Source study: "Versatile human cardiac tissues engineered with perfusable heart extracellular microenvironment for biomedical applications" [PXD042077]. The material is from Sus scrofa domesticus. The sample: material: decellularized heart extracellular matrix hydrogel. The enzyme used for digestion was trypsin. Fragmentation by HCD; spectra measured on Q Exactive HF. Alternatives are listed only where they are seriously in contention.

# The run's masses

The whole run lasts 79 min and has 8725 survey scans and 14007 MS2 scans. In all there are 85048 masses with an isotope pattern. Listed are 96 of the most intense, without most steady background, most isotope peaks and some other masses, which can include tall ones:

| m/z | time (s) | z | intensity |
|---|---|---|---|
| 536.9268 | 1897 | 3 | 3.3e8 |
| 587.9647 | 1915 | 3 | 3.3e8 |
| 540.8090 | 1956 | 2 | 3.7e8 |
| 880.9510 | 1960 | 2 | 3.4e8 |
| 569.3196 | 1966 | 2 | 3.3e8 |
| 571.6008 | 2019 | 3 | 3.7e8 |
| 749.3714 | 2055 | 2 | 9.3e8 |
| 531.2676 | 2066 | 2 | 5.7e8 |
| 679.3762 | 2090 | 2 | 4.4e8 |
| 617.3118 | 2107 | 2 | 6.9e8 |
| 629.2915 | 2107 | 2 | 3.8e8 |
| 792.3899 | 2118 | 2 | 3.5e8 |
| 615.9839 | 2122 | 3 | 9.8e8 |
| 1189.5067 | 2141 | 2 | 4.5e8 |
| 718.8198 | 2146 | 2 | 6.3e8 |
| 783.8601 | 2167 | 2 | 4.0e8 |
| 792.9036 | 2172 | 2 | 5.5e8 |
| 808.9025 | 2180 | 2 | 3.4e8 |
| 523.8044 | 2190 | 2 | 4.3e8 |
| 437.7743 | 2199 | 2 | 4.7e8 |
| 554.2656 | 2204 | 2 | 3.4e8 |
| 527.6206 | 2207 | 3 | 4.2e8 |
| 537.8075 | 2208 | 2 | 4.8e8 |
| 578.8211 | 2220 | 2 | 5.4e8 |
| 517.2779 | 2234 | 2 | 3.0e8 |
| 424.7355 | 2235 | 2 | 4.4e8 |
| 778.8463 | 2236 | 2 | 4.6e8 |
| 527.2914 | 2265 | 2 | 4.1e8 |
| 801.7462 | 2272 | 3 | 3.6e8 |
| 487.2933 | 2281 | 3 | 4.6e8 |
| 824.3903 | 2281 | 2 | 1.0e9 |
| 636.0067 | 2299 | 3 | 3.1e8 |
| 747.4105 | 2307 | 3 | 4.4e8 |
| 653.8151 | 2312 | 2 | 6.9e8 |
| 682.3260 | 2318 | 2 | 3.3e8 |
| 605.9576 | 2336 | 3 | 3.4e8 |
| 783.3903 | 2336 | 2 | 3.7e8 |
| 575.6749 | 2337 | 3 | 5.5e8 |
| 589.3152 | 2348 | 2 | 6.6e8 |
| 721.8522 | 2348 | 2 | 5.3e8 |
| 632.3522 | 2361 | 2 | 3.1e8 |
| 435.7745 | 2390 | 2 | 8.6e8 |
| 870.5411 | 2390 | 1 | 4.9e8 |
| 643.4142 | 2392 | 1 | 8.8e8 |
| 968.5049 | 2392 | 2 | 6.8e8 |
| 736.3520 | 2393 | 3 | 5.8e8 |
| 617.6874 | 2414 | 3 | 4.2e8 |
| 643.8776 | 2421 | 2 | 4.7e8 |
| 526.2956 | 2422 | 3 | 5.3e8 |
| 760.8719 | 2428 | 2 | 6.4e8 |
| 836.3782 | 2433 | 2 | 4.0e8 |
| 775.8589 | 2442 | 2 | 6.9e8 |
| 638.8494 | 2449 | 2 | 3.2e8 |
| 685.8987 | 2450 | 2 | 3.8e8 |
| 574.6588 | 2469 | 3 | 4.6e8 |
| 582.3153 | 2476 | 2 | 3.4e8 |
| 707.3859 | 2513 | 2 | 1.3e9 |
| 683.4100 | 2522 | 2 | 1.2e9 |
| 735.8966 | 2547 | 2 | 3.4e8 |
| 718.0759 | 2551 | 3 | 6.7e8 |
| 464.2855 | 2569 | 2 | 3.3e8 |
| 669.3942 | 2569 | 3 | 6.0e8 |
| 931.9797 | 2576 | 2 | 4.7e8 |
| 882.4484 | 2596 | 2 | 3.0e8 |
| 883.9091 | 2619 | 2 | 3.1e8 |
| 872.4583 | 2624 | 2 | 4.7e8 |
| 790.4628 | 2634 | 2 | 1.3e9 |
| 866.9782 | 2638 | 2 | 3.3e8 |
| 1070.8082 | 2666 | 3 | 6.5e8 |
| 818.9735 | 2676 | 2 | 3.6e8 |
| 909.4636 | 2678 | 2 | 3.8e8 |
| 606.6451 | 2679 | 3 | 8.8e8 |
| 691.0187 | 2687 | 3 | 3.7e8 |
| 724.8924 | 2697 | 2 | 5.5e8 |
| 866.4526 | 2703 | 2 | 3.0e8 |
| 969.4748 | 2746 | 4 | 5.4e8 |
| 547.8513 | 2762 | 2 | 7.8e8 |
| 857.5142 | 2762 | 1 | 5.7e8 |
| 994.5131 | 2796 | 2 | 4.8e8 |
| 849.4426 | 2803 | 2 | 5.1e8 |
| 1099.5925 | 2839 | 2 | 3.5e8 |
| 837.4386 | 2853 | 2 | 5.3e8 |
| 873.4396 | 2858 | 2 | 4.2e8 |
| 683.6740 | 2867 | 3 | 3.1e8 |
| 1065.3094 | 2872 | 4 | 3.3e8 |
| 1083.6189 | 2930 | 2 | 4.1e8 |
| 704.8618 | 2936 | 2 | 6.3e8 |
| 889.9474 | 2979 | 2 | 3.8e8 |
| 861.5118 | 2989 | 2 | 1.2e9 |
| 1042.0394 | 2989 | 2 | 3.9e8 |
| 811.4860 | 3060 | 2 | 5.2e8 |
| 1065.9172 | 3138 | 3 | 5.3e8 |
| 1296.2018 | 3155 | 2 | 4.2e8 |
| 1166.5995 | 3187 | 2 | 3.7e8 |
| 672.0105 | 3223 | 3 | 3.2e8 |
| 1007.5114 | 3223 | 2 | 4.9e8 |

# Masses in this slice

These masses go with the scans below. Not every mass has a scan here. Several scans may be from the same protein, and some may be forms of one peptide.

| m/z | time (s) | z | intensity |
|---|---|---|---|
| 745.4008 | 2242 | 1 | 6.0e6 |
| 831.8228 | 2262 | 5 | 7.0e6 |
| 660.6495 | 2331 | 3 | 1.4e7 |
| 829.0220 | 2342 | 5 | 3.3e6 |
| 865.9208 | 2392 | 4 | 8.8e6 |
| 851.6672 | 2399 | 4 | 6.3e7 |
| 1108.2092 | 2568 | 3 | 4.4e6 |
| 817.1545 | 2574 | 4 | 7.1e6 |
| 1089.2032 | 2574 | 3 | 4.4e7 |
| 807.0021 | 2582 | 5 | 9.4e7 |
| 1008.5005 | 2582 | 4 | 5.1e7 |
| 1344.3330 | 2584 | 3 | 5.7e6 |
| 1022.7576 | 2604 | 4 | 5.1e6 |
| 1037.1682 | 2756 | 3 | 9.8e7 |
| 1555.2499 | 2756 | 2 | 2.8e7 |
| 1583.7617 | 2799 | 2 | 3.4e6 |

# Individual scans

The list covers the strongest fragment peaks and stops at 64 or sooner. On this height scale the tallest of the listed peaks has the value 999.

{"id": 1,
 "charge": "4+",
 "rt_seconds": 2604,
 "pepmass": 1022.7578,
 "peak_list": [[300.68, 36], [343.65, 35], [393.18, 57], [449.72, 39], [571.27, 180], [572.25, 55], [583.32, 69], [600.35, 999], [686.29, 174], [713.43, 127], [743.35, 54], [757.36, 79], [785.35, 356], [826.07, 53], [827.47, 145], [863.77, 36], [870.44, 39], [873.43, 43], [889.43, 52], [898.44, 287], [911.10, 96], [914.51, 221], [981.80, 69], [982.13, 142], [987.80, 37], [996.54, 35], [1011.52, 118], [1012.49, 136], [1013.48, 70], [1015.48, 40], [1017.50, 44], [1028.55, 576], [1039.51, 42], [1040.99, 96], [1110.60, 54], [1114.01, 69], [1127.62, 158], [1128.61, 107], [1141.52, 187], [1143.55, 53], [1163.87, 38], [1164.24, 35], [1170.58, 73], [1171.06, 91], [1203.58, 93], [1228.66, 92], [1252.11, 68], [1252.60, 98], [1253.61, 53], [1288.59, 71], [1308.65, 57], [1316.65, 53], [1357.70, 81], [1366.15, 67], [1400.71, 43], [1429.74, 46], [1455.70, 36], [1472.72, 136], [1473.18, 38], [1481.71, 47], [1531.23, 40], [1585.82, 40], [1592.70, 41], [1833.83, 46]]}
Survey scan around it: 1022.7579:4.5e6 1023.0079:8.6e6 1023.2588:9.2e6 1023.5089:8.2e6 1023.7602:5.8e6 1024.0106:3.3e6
Candidates:
  [Carbamidomethyl]-RDNENVINEFSSELEKHQLYIDETVNSNIPTNLR 50%
  RDNE[Carbamidomethyl]NVINEFSSELEKHQLYIDETVNSNIPTNLR 10%
  something else 40%
From: Fibrinogen beta chain (A0A480TMT6), if the peptide is right
Annotation for the first candidate:
y5	600.35
y5(2+)	300.68
y6	713.43
y7	827.47
y8	914.51
y9	1028.55
y10	1127.62
y11	1228.66
y12	1357.70
y14	1585.82
y24(2+)	1400.71
b4	572.25
b5	686.29
b5(2+)	343.65
b6	785.35
b6(2+)	393.18
b7	898.44
b7(2+)	449.72
b8	1012.49
b9	1141.52
b9(2+)	571.27
b10	1288.59
b15	1833.83
b18(2+)	1114.01
b19(2+)	1170.58
b21(2+)	1308.65
b22(2+)	1366.15
b22(3+)	911.10
b24(3+)	987.80
y5-17	583.32
y9-17	1011.52
y10-17	1110.60
y13-17	1455.70
b17-18(2+)	1040.99
a6	757.36
a7	870.44

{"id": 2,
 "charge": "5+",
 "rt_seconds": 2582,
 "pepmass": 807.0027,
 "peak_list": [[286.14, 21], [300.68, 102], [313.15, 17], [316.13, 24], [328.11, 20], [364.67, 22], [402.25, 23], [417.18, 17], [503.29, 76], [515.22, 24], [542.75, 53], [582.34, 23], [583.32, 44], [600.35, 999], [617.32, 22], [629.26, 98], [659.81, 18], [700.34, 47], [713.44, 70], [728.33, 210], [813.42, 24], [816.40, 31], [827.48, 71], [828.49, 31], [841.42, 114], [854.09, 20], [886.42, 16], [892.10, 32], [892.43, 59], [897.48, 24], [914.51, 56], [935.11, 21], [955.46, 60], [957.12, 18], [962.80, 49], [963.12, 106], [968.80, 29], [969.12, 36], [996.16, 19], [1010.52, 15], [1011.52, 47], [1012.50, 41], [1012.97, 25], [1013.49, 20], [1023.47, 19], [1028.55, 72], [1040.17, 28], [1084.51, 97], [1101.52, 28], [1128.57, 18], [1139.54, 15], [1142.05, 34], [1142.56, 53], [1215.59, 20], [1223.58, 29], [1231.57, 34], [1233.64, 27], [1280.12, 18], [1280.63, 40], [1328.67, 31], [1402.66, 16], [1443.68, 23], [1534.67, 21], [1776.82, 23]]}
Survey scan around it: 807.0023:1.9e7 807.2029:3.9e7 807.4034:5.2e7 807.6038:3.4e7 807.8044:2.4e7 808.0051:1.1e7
Candidates:
  RDNENVINEFSSELEKHQLYIDETVNSNIPTNLR 99%
From: Fibrinogen beta chain (A0A480TMT6)
Annotation:
y3	402.25
y4	503.29
y5	600.35
y5(2+)	300.68
y6	713.44
y7	827.48
y8	914.51
y9	1028.55
b4	515.22
b5	629.26
b6	728.33
b6(2+)	364.67
b7	841.42
b8	955.46
b9	1084.51
b9(2+)	542.75
b10	1231.57
b11(2+)	659.81
b13	1534.67
b15	1776.82
b19(2+)	1142.05
b20(2+)	1223.58
b21(2+)	1280.12
b22(3+)	892.10
b23(3+)	935.11
b24(3+)	968.80
y5-18	582.34
y5-17	583.32
y8-17	897.48
y9-17	1011.52
b17-17(2+)	1012.97
b24-18(2+)	1443.68
a6	700.34
a7	813.42
int(PTN)	313.15
int(NSN)	316.13
b22(3+) isotope	892.43
b19(2+) isotope	1142.56
b21(2+) isotope	1280.63

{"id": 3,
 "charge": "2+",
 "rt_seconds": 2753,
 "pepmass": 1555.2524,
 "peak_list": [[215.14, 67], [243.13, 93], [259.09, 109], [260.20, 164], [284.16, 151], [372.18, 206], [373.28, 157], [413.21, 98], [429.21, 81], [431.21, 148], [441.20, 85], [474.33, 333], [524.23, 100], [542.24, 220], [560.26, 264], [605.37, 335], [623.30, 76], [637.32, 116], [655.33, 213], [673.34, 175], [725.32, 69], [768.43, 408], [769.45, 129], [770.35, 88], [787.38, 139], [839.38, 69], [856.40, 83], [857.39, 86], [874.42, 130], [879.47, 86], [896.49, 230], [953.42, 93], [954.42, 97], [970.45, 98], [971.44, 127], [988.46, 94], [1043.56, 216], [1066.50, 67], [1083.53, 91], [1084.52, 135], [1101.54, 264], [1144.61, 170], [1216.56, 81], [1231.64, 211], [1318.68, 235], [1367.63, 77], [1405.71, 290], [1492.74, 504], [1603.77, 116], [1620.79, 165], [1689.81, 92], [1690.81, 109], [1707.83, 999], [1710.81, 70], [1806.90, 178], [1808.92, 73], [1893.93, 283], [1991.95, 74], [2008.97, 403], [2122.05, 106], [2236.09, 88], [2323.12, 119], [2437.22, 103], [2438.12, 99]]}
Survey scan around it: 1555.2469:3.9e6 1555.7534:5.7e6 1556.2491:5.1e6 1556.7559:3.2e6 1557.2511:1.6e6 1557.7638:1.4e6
Candidates:
  TSIEELNSNIDSVSQSSSSTFQYMTLLK 99%
From: Fibrinogen beta chain (A0A480TMT6)
Annotation:
y2	260.20
y3	373.28
y4	474.33
y5	605.37
y6	768.43
y7	896.49
y8	1043.56
y9	1144.61
y10	1231.64
y11	1318.68
y12	1405.71
y13	1492.74
y14	1620.79
y15	1707.83
y16	1806.90
y17	1893.93
y18	2008.97
y19	2122.05
y20	2236.09
y21	2323.12
b4	431.21
b5	560.26
b6	673.34
b7	787.38
b8	874.42
b9	988.46
b10	1101.54
y7-17	879.47
y14-17	1603.77
y15-18	1689.81
y15-17	1690.81
y18-17	1991.95
b3-18	284.16
b4-18	413.21
b5-18	542.24
b6-18	655.33
b8-18	856.40
b8-17	857.39
b9-18	970.45
b9-17	971.44
b10-18	1083.53
b10-17	1084.52
int(TL)	215.14
int(IE)	243.13
int(EE)	259.09
int(IEE)	372.18
int(LNSN)	429.21

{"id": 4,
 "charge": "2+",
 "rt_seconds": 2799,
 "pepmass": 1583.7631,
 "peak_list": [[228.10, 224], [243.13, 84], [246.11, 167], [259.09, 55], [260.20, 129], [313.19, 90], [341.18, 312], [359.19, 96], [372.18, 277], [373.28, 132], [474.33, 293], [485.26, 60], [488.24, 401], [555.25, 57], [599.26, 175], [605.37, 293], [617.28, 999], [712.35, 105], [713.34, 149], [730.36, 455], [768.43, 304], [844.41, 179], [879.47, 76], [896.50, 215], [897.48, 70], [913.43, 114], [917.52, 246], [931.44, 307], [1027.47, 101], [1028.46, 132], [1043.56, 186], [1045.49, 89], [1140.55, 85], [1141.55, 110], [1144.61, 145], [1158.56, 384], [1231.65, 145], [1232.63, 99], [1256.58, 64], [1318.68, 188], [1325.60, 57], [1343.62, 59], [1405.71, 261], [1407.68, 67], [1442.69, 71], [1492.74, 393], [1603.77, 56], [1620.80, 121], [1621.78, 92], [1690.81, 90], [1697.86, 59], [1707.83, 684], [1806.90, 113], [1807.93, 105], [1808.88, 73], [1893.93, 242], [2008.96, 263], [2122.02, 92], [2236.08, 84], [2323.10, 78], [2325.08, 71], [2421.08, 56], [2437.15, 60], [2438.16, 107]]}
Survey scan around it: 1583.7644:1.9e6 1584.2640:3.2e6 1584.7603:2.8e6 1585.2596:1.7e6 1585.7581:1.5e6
Against scan 3, this peptide measures about 57.02 Da heavier. Shared peaks include that scan's y14, y15, y16, y17, y18, y19, y20 and y21. Shifted by that mass: that scan's b4 to 488.24, b5 to 617.28, b6 to 730.36, b7 to 844.41, b8 to 931.44.
Candidates:
  [Carbamidomethyl]-TSIEELNSNIDSVSQSSSSTFQYMTLLK 75%
  something else 25%
From: Fibrinogen beta chain (A0A480TMT6), if the peptide is right
Annotation:
y2	260.20
y3	373.28
y4	474.33
y5	605.37
y6	768.43
y7	896.50
y8	1043.56
y9	1144.61
y10	1231.65
y11	1318.68
y12	1405.71
y13	1492.74
y14	1620.80
y15	1707.83
y16	1806.90
y17	1893.93
y18	2008.96
y19	2122.02
y20	2236.08
y21	2323.10
y22	2437.15
b2	246.11
b3	359.19
b4	488.24
b5	617.28
b6	730.36
b7	844.41
b8	931.44
b9	1045.49
b10	1158.56
y7-17	879.47
y14-17	1603.77
y15-17	1690.81
b2-18	228.10
b3-18	341.18
b5-18	599.26
b6-18	712.35
b8-18	913.43
b9-18	1027.47
b9-17	1028.46
b10-18	1140.55
b10-17	1141.55
b11-17	1256.58
b12-17	1343.62
b13-17	1442.69
int(IE)	243.13
int(EE)	259.09
int(IEE)	372.18
int(IEEL)	485.26
y22 isotope	2438.16

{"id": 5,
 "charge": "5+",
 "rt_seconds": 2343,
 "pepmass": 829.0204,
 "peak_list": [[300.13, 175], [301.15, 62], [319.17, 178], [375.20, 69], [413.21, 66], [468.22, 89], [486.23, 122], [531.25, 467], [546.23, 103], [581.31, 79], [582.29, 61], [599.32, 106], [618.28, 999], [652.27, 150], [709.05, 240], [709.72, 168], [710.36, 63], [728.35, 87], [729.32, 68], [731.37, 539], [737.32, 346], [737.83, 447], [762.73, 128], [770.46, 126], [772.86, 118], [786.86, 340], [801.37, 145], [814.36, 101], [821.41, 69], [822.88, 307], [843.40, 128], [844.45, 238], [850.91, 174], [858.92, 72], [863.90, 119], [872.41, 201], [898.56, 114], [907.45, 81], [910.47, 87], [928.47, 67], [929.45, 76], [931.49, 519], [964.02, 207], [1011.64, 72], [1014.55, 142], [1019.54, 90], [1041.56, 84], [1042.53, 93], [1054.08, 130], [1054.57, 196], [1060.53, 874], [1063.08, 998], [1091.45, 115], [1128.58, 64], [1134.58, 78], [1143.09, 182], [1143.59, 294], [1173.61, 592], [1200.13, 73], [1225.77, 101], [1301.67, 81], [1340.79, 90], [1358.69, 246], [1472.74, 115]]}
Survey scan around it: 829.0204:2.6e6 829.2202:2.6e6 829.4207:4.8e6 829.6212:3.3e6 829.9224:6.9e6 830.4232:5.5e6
Candidates: not identified

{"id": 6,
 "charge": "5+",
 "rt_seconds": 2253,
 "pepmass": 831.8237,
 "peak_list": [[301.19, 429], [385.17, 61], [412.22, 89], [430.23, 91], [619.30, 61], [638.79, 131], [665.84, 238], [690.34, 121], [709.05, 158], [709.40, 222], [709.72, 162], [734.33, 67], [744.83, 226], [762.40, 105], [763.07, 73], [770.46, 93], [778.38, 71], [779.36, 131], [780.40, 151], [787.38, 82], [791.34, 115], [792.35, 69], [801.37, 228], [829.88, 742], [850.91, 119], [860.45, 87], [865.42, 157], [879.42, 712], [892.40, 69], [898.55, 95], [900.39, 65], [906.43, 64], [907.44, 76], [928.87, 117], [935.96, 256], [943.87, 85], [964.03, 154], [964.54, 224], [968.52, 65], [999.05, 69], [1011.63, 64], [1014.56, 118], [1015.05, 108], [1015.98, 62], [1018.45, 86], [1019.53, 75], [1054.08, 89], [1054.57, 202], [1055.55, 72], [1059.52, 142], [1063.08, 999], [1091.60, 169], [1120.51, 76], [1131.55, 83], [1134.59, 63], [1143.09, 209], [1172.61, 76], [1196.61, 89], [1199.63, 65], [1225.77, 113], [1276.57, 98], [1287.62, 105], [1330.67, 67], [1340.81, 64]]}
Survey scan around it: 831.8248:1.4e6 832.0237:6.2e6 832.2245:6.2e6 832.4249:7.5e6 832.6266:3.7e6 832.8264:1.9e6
Candidates:
  KPPDAGGC[Carbamidomethyl]LH[Carbamidomethyl]ADPDLGVLC[Carbamidomethyl]PTGC[Carbamidomethyl]QLQDTLLKQERPIK 15%
  [Carbamidomethyl]-KPPDAGGC[Carbamidomethyl]LHADPDLGVLC[Carbamidomethyl]PTGC[Carbamidomethyl]QLQDTLLKQERPIK 10%
  something else 75%
From: Fibrinogen beta chain (A0A480TMT6), if the peptide is right
Annotation for the first candidate:
y6	770.46
y7	898.55
y8	1011.63
y10	1225.77
y16(2+)	964.03
y17(2+)	1014.56
y18(2+)	1063.08
y18(3+)	709.05
y19(2+)	1143.09
y19(3+)	762.40
y20(2+)	1199.63
b12	1276.57
b12(2+)	638.79
b14(2+)	744.83
b15(2+)	801.37
b16(2+)	829.88
b17(2+)	879.42
b18(2+)	935.96
b19(2+)	1015.98
y18-18(2+)	1054.08
y18-17(2+)	1054.57
y19-17(2+)	1134.59
y16(2+) isotope	964.54

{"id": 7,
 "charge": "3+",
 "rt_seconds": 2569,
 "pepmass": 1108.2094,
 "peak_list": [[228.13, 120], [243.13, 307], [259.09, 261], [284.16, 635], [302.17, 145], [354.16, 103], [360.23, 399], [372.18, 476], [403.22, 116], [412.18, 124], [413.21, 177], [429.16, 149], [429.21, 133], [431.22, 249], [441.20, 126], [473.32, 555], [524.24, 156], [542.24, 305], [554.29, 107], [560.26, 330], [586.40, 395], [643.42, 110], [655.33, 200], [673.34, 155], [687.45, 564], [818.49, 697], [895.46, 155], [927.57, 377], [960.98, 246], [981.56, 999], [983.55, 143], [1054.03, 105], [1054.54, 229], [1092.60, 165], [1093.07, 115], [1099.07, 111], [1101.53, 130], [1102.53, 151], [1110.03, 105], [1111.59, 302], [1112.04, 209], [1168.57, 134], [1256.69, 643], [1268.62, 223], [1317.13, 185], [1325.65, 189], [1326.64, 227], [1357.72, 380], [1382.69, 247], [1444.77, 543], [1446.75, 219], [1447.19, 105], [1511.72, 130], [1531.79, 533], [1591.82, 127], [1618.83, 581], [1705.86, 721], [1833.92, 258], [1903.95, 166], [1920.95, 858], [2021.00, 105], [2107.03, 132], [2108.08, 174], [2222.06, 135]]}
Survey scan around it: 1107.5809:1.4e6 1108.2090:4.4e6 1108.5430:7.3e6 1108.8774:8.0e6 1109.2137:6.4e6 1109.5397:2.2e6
Against scan 3, the neutral mass is about 213.12 Da heavier. Shared peaks include that scan's b4, b5, b6 and b10. Shifted by that mass: that scan's y2 to 473.32 (y3 here), y3 to 586.40 (y4 here), y4 to 687.45 (y5 here), y5 to 818.49 (y6 here), y6 to 981.56 (y7 here).
Candidates:
  TSIEELNSNIDSVSQSSSSTFQYMTLLK[Carbamidomethyl]R 75%
  something else 25%
From: Fibrinogen beta chain (A0A480TMT6), if the peptide is right
Annotation:
y2	360.23
y3	473.32
y4	586.40
y5	687.45
y6	818.49
y7	981.56
y9	1256.69
y10	1357.72
y11	1444.77
y12	1531.79
y13	1618.83
y14	1705.86
y15	1833.92
y16	1920.95
y16(2+)	960.98
y18(2+)	1054.03
y19	2222.06
y22(2+)	1268.62
y23(2+)	1325.65
b3	302.17
b4	431.22
b5	560.26
b6	673.34
b10	1101.53
y8-17	1092.60
y23-17(2+)	1317.13
b3-18	284.16
b5-18	542.24
b6-18	655.33
a4	403.22
precursor-17(3+)	1102.53
int(LN)	228.13
int(IE)	243.13
int(EE)	259.09
int(IEE-18)	354.16
int(IEE)	372.18
int(LNSN)	429.21

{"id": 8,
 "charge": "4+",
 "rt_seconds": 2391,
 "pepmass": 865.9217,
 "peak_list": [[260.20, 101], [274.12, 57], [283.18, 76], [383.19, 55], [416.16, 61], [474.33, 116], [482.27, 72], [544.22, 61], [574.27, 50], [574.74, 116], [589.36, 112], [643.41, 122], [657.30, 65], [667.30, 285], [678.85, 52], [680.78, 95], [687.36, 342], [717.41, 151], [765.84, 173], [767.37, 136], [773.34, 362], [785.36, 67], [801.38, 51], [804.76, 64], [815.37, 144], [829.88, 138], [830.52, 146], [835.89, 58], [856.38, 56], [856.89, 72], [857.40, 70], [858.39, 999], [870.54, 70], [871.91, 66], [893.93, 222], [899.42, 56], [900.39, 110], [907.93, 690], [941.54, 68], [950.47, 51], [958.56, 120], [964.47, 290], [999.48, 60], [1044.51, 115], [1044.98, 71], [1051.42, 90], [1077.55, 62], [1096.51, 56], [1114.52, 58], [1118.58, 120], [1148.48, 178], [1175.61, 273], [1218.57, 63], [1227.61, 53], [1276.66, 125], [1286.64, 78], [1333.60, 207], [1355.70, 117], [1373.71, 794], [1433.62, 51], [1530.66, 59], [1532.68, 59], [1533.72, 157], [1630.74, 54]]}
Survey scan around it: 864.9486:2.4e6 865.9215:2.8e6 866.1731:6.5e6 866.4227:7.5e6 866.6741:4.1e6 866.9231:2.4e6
Candidates: unidentified

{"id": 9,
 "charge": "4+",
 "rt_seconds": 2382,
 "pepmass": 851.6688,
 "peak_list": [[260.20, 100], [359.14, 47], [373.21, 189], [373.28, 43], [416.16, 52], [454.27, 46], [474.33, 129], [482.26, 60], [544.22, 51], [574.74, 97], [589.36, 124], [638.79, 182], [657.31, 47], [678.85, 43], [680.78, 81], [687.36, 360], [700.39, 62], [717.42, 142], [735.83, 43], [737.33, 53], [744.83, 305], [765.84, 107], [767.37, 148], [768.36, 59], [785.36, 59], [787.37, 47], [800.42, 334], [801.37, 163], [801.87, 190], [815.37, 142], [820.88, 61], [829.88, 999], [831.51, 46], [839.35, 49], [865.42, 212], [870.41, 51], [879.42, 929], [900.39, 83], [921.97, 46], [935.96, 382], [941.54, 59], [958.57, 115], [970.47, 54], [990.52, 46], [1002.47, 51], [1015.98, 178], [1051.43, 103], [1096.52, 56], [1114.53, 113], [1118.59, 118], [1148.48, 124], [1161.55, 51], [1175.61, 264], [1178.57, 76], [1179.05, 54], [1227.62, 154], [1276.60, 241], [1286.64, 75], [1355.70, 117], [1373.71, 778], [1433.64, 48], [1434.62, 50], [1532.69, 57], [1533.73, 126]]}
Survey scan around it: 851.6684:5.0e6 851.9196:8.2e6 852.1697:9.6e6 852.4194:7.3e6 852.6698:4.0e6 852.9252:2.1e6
Candidates:
  KPPDAGGC[Carbamidomethyl]LH[Carbamidomethyl]ADPDLGVLC[Carbamidomethyl]PTGC[Carbamidomethyl]QLQDTLLK 35%
  [Carbamidomethyl]-KPPDAGGC[Carbamidomethyl]LHADPDLGVLC[Carbamidomethyl]PTGC[Carbamidomethyl]QLQDTLLK 30%
  something else 35%
From: Fibrinogen beta chain (A0A480TMT6), if the peptide is right
Annotation for the first candidate:
y2	260.20
y3	373.28
y4	474.33
y5	589.36
y6	717.42
y8	958.57
y9	1118.59
y10	1175.61
y12	1373.71
y12(2+)	687.36
y13	1533.73
y13(2+)	767.37
b11	1161.55
b12(2+)	638.79
b14(2+)	744.83
b15(2+)	801.37
b16(2+)	829.88
b17(2+)	879.42
b18(2+)	935.96
b19(2+)	1015.98
y6-17	700.39
y8-17	941.54
y12-18	1355.70
b14-18(2+)	735.83
b16-18(2+)	820.88
b17-18(2+)	870.41
int(C[Carbamidomethyl]PT)	359.14
int(C[Carbamidomethyl]PTG)	416.16
int(PDLGV)	482.26
int(PTGC[Carbamidomethyl]Q)	544.22
int(PTGC[Carbamidomethyl]QL)	657.31
b15(2+) isotope	801.87

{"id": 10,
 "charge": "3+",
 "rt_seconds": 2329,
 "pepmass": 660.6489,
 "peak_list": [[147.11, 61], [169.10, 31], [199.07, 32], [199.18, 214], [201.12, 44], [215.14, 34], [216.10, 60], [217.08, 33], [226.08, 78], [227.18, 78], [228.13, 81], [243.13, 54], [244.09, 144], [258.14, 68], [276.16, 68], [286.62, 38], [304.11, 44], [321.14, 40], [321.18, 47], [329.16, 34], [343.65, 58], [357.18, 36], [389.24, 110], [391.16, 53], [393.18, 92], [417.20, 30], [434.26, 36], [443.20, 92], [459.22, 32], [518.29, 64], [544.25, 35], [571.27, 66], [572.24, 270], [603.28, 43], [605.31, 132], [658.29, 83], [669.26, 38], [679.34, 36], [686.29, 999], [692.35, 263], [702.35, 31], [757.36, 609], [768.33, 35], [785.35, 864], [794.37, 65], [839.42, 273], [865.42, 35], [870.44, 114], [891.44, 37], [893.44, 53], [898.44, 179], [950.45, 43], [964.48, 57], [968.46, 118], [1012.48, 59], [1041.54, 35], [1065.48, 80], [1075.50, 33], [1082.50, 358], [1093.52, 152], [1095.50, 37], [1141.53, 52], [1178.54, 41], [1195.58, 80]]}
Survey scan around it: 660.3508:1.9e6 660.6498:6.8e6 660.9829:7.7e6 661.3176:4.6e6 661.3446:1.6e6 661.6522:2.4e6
Candidates:
  [Carbamidomethyl]-RDNENVINEFSSELEK 70%
  something else 30%
From: Fibrinogen beta chain (A0A480TMT6), if the peptide is right
Annotation:
y1	147.11
y2	276.16
y3	389.24
y4	518.29
y5	605.31
y6	692.35
y7	839.42
y8	968.46
y9	1082.50
y10	1195.58
b2	329.16
b3	443.20
b4	572.24
b4(2+)	286.62
b5	686.29
b5(2+)	343.65
b6	785.35
b6(2+)	393.18
b7	898.44
b8	1012.48
b9	1141.53
b9(2+)	571.27
y2-18	258.14
y8-18	950.45
y9-17	1065.48
b5-17	669.26
b6-17	768.33
a4	544.25
a5	658.29
a6	757.36
a7	870.44
int(SE-18)	199.07
int(EL-28)	215.14
int(NE-28)	216.10
int(SE)	217.08
int(NE-18)	226.08
int(IN)	228.13
int(EL)	243.13
int(NE)	244.09
int(SSE)	304.11
int(INE)	357.18
int(NEF)	391.16
int(SSEL)	417.20

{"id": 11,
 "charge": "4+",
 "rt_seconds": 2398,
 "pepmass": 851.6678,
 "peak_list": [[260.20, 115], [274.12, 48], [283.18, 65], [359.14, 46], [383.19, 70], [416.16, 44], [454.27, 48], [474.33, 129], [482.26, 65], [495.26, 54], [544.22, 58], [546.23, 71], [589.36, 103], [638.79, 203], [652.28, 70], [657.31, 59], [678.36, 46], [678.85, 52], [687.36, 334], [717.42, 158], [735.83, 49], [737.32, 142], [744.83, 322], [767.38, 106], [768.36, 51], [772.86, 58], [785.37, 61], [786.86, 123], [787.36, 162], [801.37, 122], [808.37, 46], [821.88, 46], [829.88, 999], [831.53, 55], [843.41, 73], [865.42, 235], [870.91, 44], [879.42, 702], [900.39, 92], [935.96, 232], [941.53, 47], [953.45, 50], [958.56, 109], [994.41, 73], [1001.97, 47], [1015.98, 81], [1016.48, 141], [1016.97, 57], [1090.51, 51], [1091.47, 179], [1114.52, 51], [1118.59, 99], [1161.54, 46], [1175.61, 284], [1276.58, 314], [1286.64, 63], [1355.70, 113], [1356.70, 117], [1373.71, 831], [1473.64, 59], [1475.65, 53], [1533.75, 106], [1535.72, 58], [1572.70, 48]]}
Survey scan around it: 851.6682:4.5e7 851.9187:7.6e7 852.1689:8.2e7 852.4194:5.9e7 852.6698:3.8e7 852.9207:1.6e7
Candidates:
  [Carbamidomethyl]-KPPDAGGC[Carbamidomethyl]LHADPDLGVLC[Carbamidomethyl]PTGC[Carbamidomethyl]QLQDTLLK 55%
  K[Carbamidomethyl]PPDAGGC[Carbamidomethyl]LHADPDLGVLC[Carbamidomethyl]PTGC[Carbamidomethyl]QLQDTLLK 10%
  something else 35%
From: Fibrinogen beta chain (A0A480TMT6), if the peptide is right
Annotation for the first candidate:
y2	260.20
y4	474.33
y5	589.36
y6	717.42
y8	958.56
y9	1118.59
y10	1175.61
y12	1373.71
y12(2+)	687.36
y13	1533.75
y13(2+)	767.38
b2	283.18
b4	495.26
b9	953.45
b10	1090.51
b11	1161.54
b12	1276.58
b12(2+)	638.79
b14(2+)	744.83
b15(2+)	801.37
b16(2+)	829.88
b17(2+)	879.42
b18(2+)	935.96
b19(2+)	1015.98
y8-17	941.53
y12-18	1355.70
y12-18(2+)	678.36
y12-17(2+)	678.85
b14-18(2+)	735.83
int(C[Carbamidomethyl]L)	274.12
int(C[Carbamidomethyl]PT)	359.14
int(PDLG)	383.19
int(C[Carbamidomethyl]PTG)	416.16
int(PDLGV)	482.26
b19(2+) isotope	1016.48
y12-18 isotope	1356.70

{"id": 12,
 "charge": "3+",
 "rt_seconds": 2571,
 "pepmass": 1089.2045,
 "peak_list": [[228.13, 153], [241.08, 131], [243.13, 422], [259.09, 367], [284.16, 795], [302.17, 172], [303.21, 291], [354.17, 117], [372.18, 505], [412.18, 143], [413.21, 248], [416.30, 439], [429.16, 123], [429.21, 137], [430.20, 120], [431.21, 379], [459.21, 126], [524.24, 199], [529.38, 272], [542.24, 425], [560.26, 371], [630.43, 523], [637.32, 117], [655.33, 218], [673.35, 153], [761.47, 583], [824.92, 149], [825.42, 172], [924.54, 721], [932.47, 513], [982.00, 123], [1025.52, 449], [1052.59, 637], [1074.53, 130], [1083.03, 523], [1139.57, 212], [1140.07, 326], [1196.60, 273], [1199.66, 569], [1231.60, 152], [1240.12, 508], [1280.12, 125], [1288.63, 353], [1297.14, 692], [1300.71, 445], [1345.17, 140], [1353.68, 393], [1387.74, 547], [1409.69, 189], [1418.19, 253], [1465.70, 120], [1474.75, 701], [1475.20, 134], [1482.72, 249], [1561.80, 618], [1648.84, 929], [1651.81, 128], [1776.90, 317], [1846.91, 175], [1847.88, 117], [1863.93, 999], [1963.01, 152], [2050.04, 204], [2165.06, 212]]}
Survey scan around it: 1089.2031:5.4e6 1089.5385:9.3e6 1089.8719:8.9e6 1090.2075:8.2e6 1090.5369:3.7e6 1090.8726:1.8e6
Compared with scan 3, this peptide measures about 156.10 Da heavier. Recurring here: scan 3's b4, b5 and b6. Moved by the same mass: that scan's y2 to 416.30 (y3 here), y3 to 529.38 (y4 here), y4 to 630.43 (y5 here), y5 to 761.47 (y6 here), y6 to 924.54 (y7 here).
Candidates:
  TSIEELNSNIDSVSQSSSSTFQYMTLLKR 99%
From: Fibrinogen beta chain (A0A480TMT6)
Annotation:
y2	303.21
y3	416.30
y4	529.38
y5	630.43
y6	761.47
y7	924.54
y8	1052.59
y9	1199.66
y10	1300.71
y11	1387.74
y13	1561.80
y14	1648.84
y14(2+)	824.92
y15	1776.90
y16	1863.93
y16(2+)	932.47
y17	1963.01
y17(2+)	982.00
y18	2050.04
y18(2+)	1025.52
y19	2165.06
y19(2+)	1083.03
y20(2+)	1139.57
y21(2+)	1196.60
y22(2+)	1240.12
y23(2+)	1297.14
y24(2+)	1353.68
y25(2+)	1418.19
y26(2+)	1482.72
b3	302.17
b4	431.21
b5	560.26
b6	673.35
y16-17	1846.91
y22-17(2+)	1231.60
y23-17(2+)	1288.63
y24-17(2+)	1345.17
y25-17(2+)	1409.69
b3-18	284.16
b4-18	413.21
b5-18	542.24
b6-18	655.33
int(LN)	228.13
int(EE-18)	241.08
int(IE)	243.13
int(EE)	259.09
int(IEE)	372.18
int(LNSN)	429.21
int(SIEE)	459.21
y14(2+) isotope	825.42
y20(2+) isotope	1140.07

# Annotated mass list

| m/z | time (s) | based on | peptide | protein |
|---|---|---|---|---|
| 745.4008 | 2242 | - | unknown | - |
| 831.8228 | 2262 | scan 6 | KPPDAGGC[Carbamidomethyl]LH[Carbamidomethyl]ADPDLGVLC[Carbamidomethyl]PTGC[Carbamidomethyl]QLQDTLLKQERPIK (only a guess) | Fibrinogen beta chain (A0A480TMT6), if the peptide is right |
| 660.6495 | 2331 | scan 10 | [Carbamidomethyl]-RDNENVINEFSSELEK (uncertain) | Fibrinogen beta chain (A0A480TMT6), if the peptide is right |
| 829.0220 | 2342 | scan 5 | unknown | - |
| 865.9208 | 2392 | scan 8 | unknown | - |
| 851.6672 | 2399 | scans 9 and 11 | [Carbamidomethyl]-KPPDAGGC[Carbamidomethyl]LHADPDLGVLC[Carbamidomethyl]PTGC[Carbamidomethyl]QLQDTLLK (uncertain) | Fibrinogen beta chain (A0A480TMT6), if the peptide is right |
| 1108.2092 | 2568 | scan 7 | TSIEELNSNIDSVSQSSSSTFQYMTLLK[Carbamidomethyl]R (uncertain) | Fibrinogen beta chain (A0A480TMT6), if the peptide is right |
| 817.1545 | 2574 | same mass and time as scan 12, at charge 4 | TSIEELNSNIDSVSQSSSSTFQYMTLLKR | Fibrinogen beta chain (A0A480TMT6) |
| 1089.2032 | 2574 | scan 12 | TSIEELNSNIDSVSQSSSSTFQYMTLLKR | Fibrinogen beta chain (A0A480TMT6) |
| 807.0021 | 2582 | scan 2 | RDNENVINEFSSELEKHQLYIDETVNSNIPTNLR | Fibrinogen beta chain (A0A480TMT6) |
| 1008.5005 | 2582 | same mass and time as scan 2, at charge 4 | RDNENVINEFSSELEKHQLYIDETVNSNIPTNLR | Fibrinogen beta chain (A0A480TMT6) |
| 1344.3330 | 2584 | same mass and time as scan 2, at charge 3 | RDNENVINEFSSELEKHQLYIDETVNSNIPTNLR | Fibrinogen beta chain (A0A480TMT6) |
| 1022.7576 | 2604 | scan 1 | [Carbamidomethyl]-RDNENVINEFSSELEKHQLYIDETVNSNIPTNLR (only a guess) | Fibrinogen beta chain (A0A480TMT6), if the peptide is right |
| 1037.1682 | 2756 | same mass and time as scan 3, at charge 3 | TSIEELNSNIDSVSQSSSSTFQYMTLLK | Fibrinogen beta chain (A0A480TMT6) |
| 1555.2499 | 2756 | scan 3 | TSIEELNSNIDSVSQSSSSTFQYMTLLK | Fibrinogen beta chain (A0A480TMT6) |
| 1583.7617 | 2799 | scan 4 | [Carbamidomethyl]-TSIEELNSNIDSVSQSSSSTFQYMTLLK (uncertain) | Fibrinogen beta chain (A0A480TMT6), if the peptide is right |

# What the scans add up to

- Scans 2, 3 and 12: 3 peptides of Fibrinogen beta chain (A0A480TMT6). These scans cover residues 129-157 and 167-200 of its 495 residues. Scans 1, 4, 6, 7, 9, 10 and 11 may belong here too.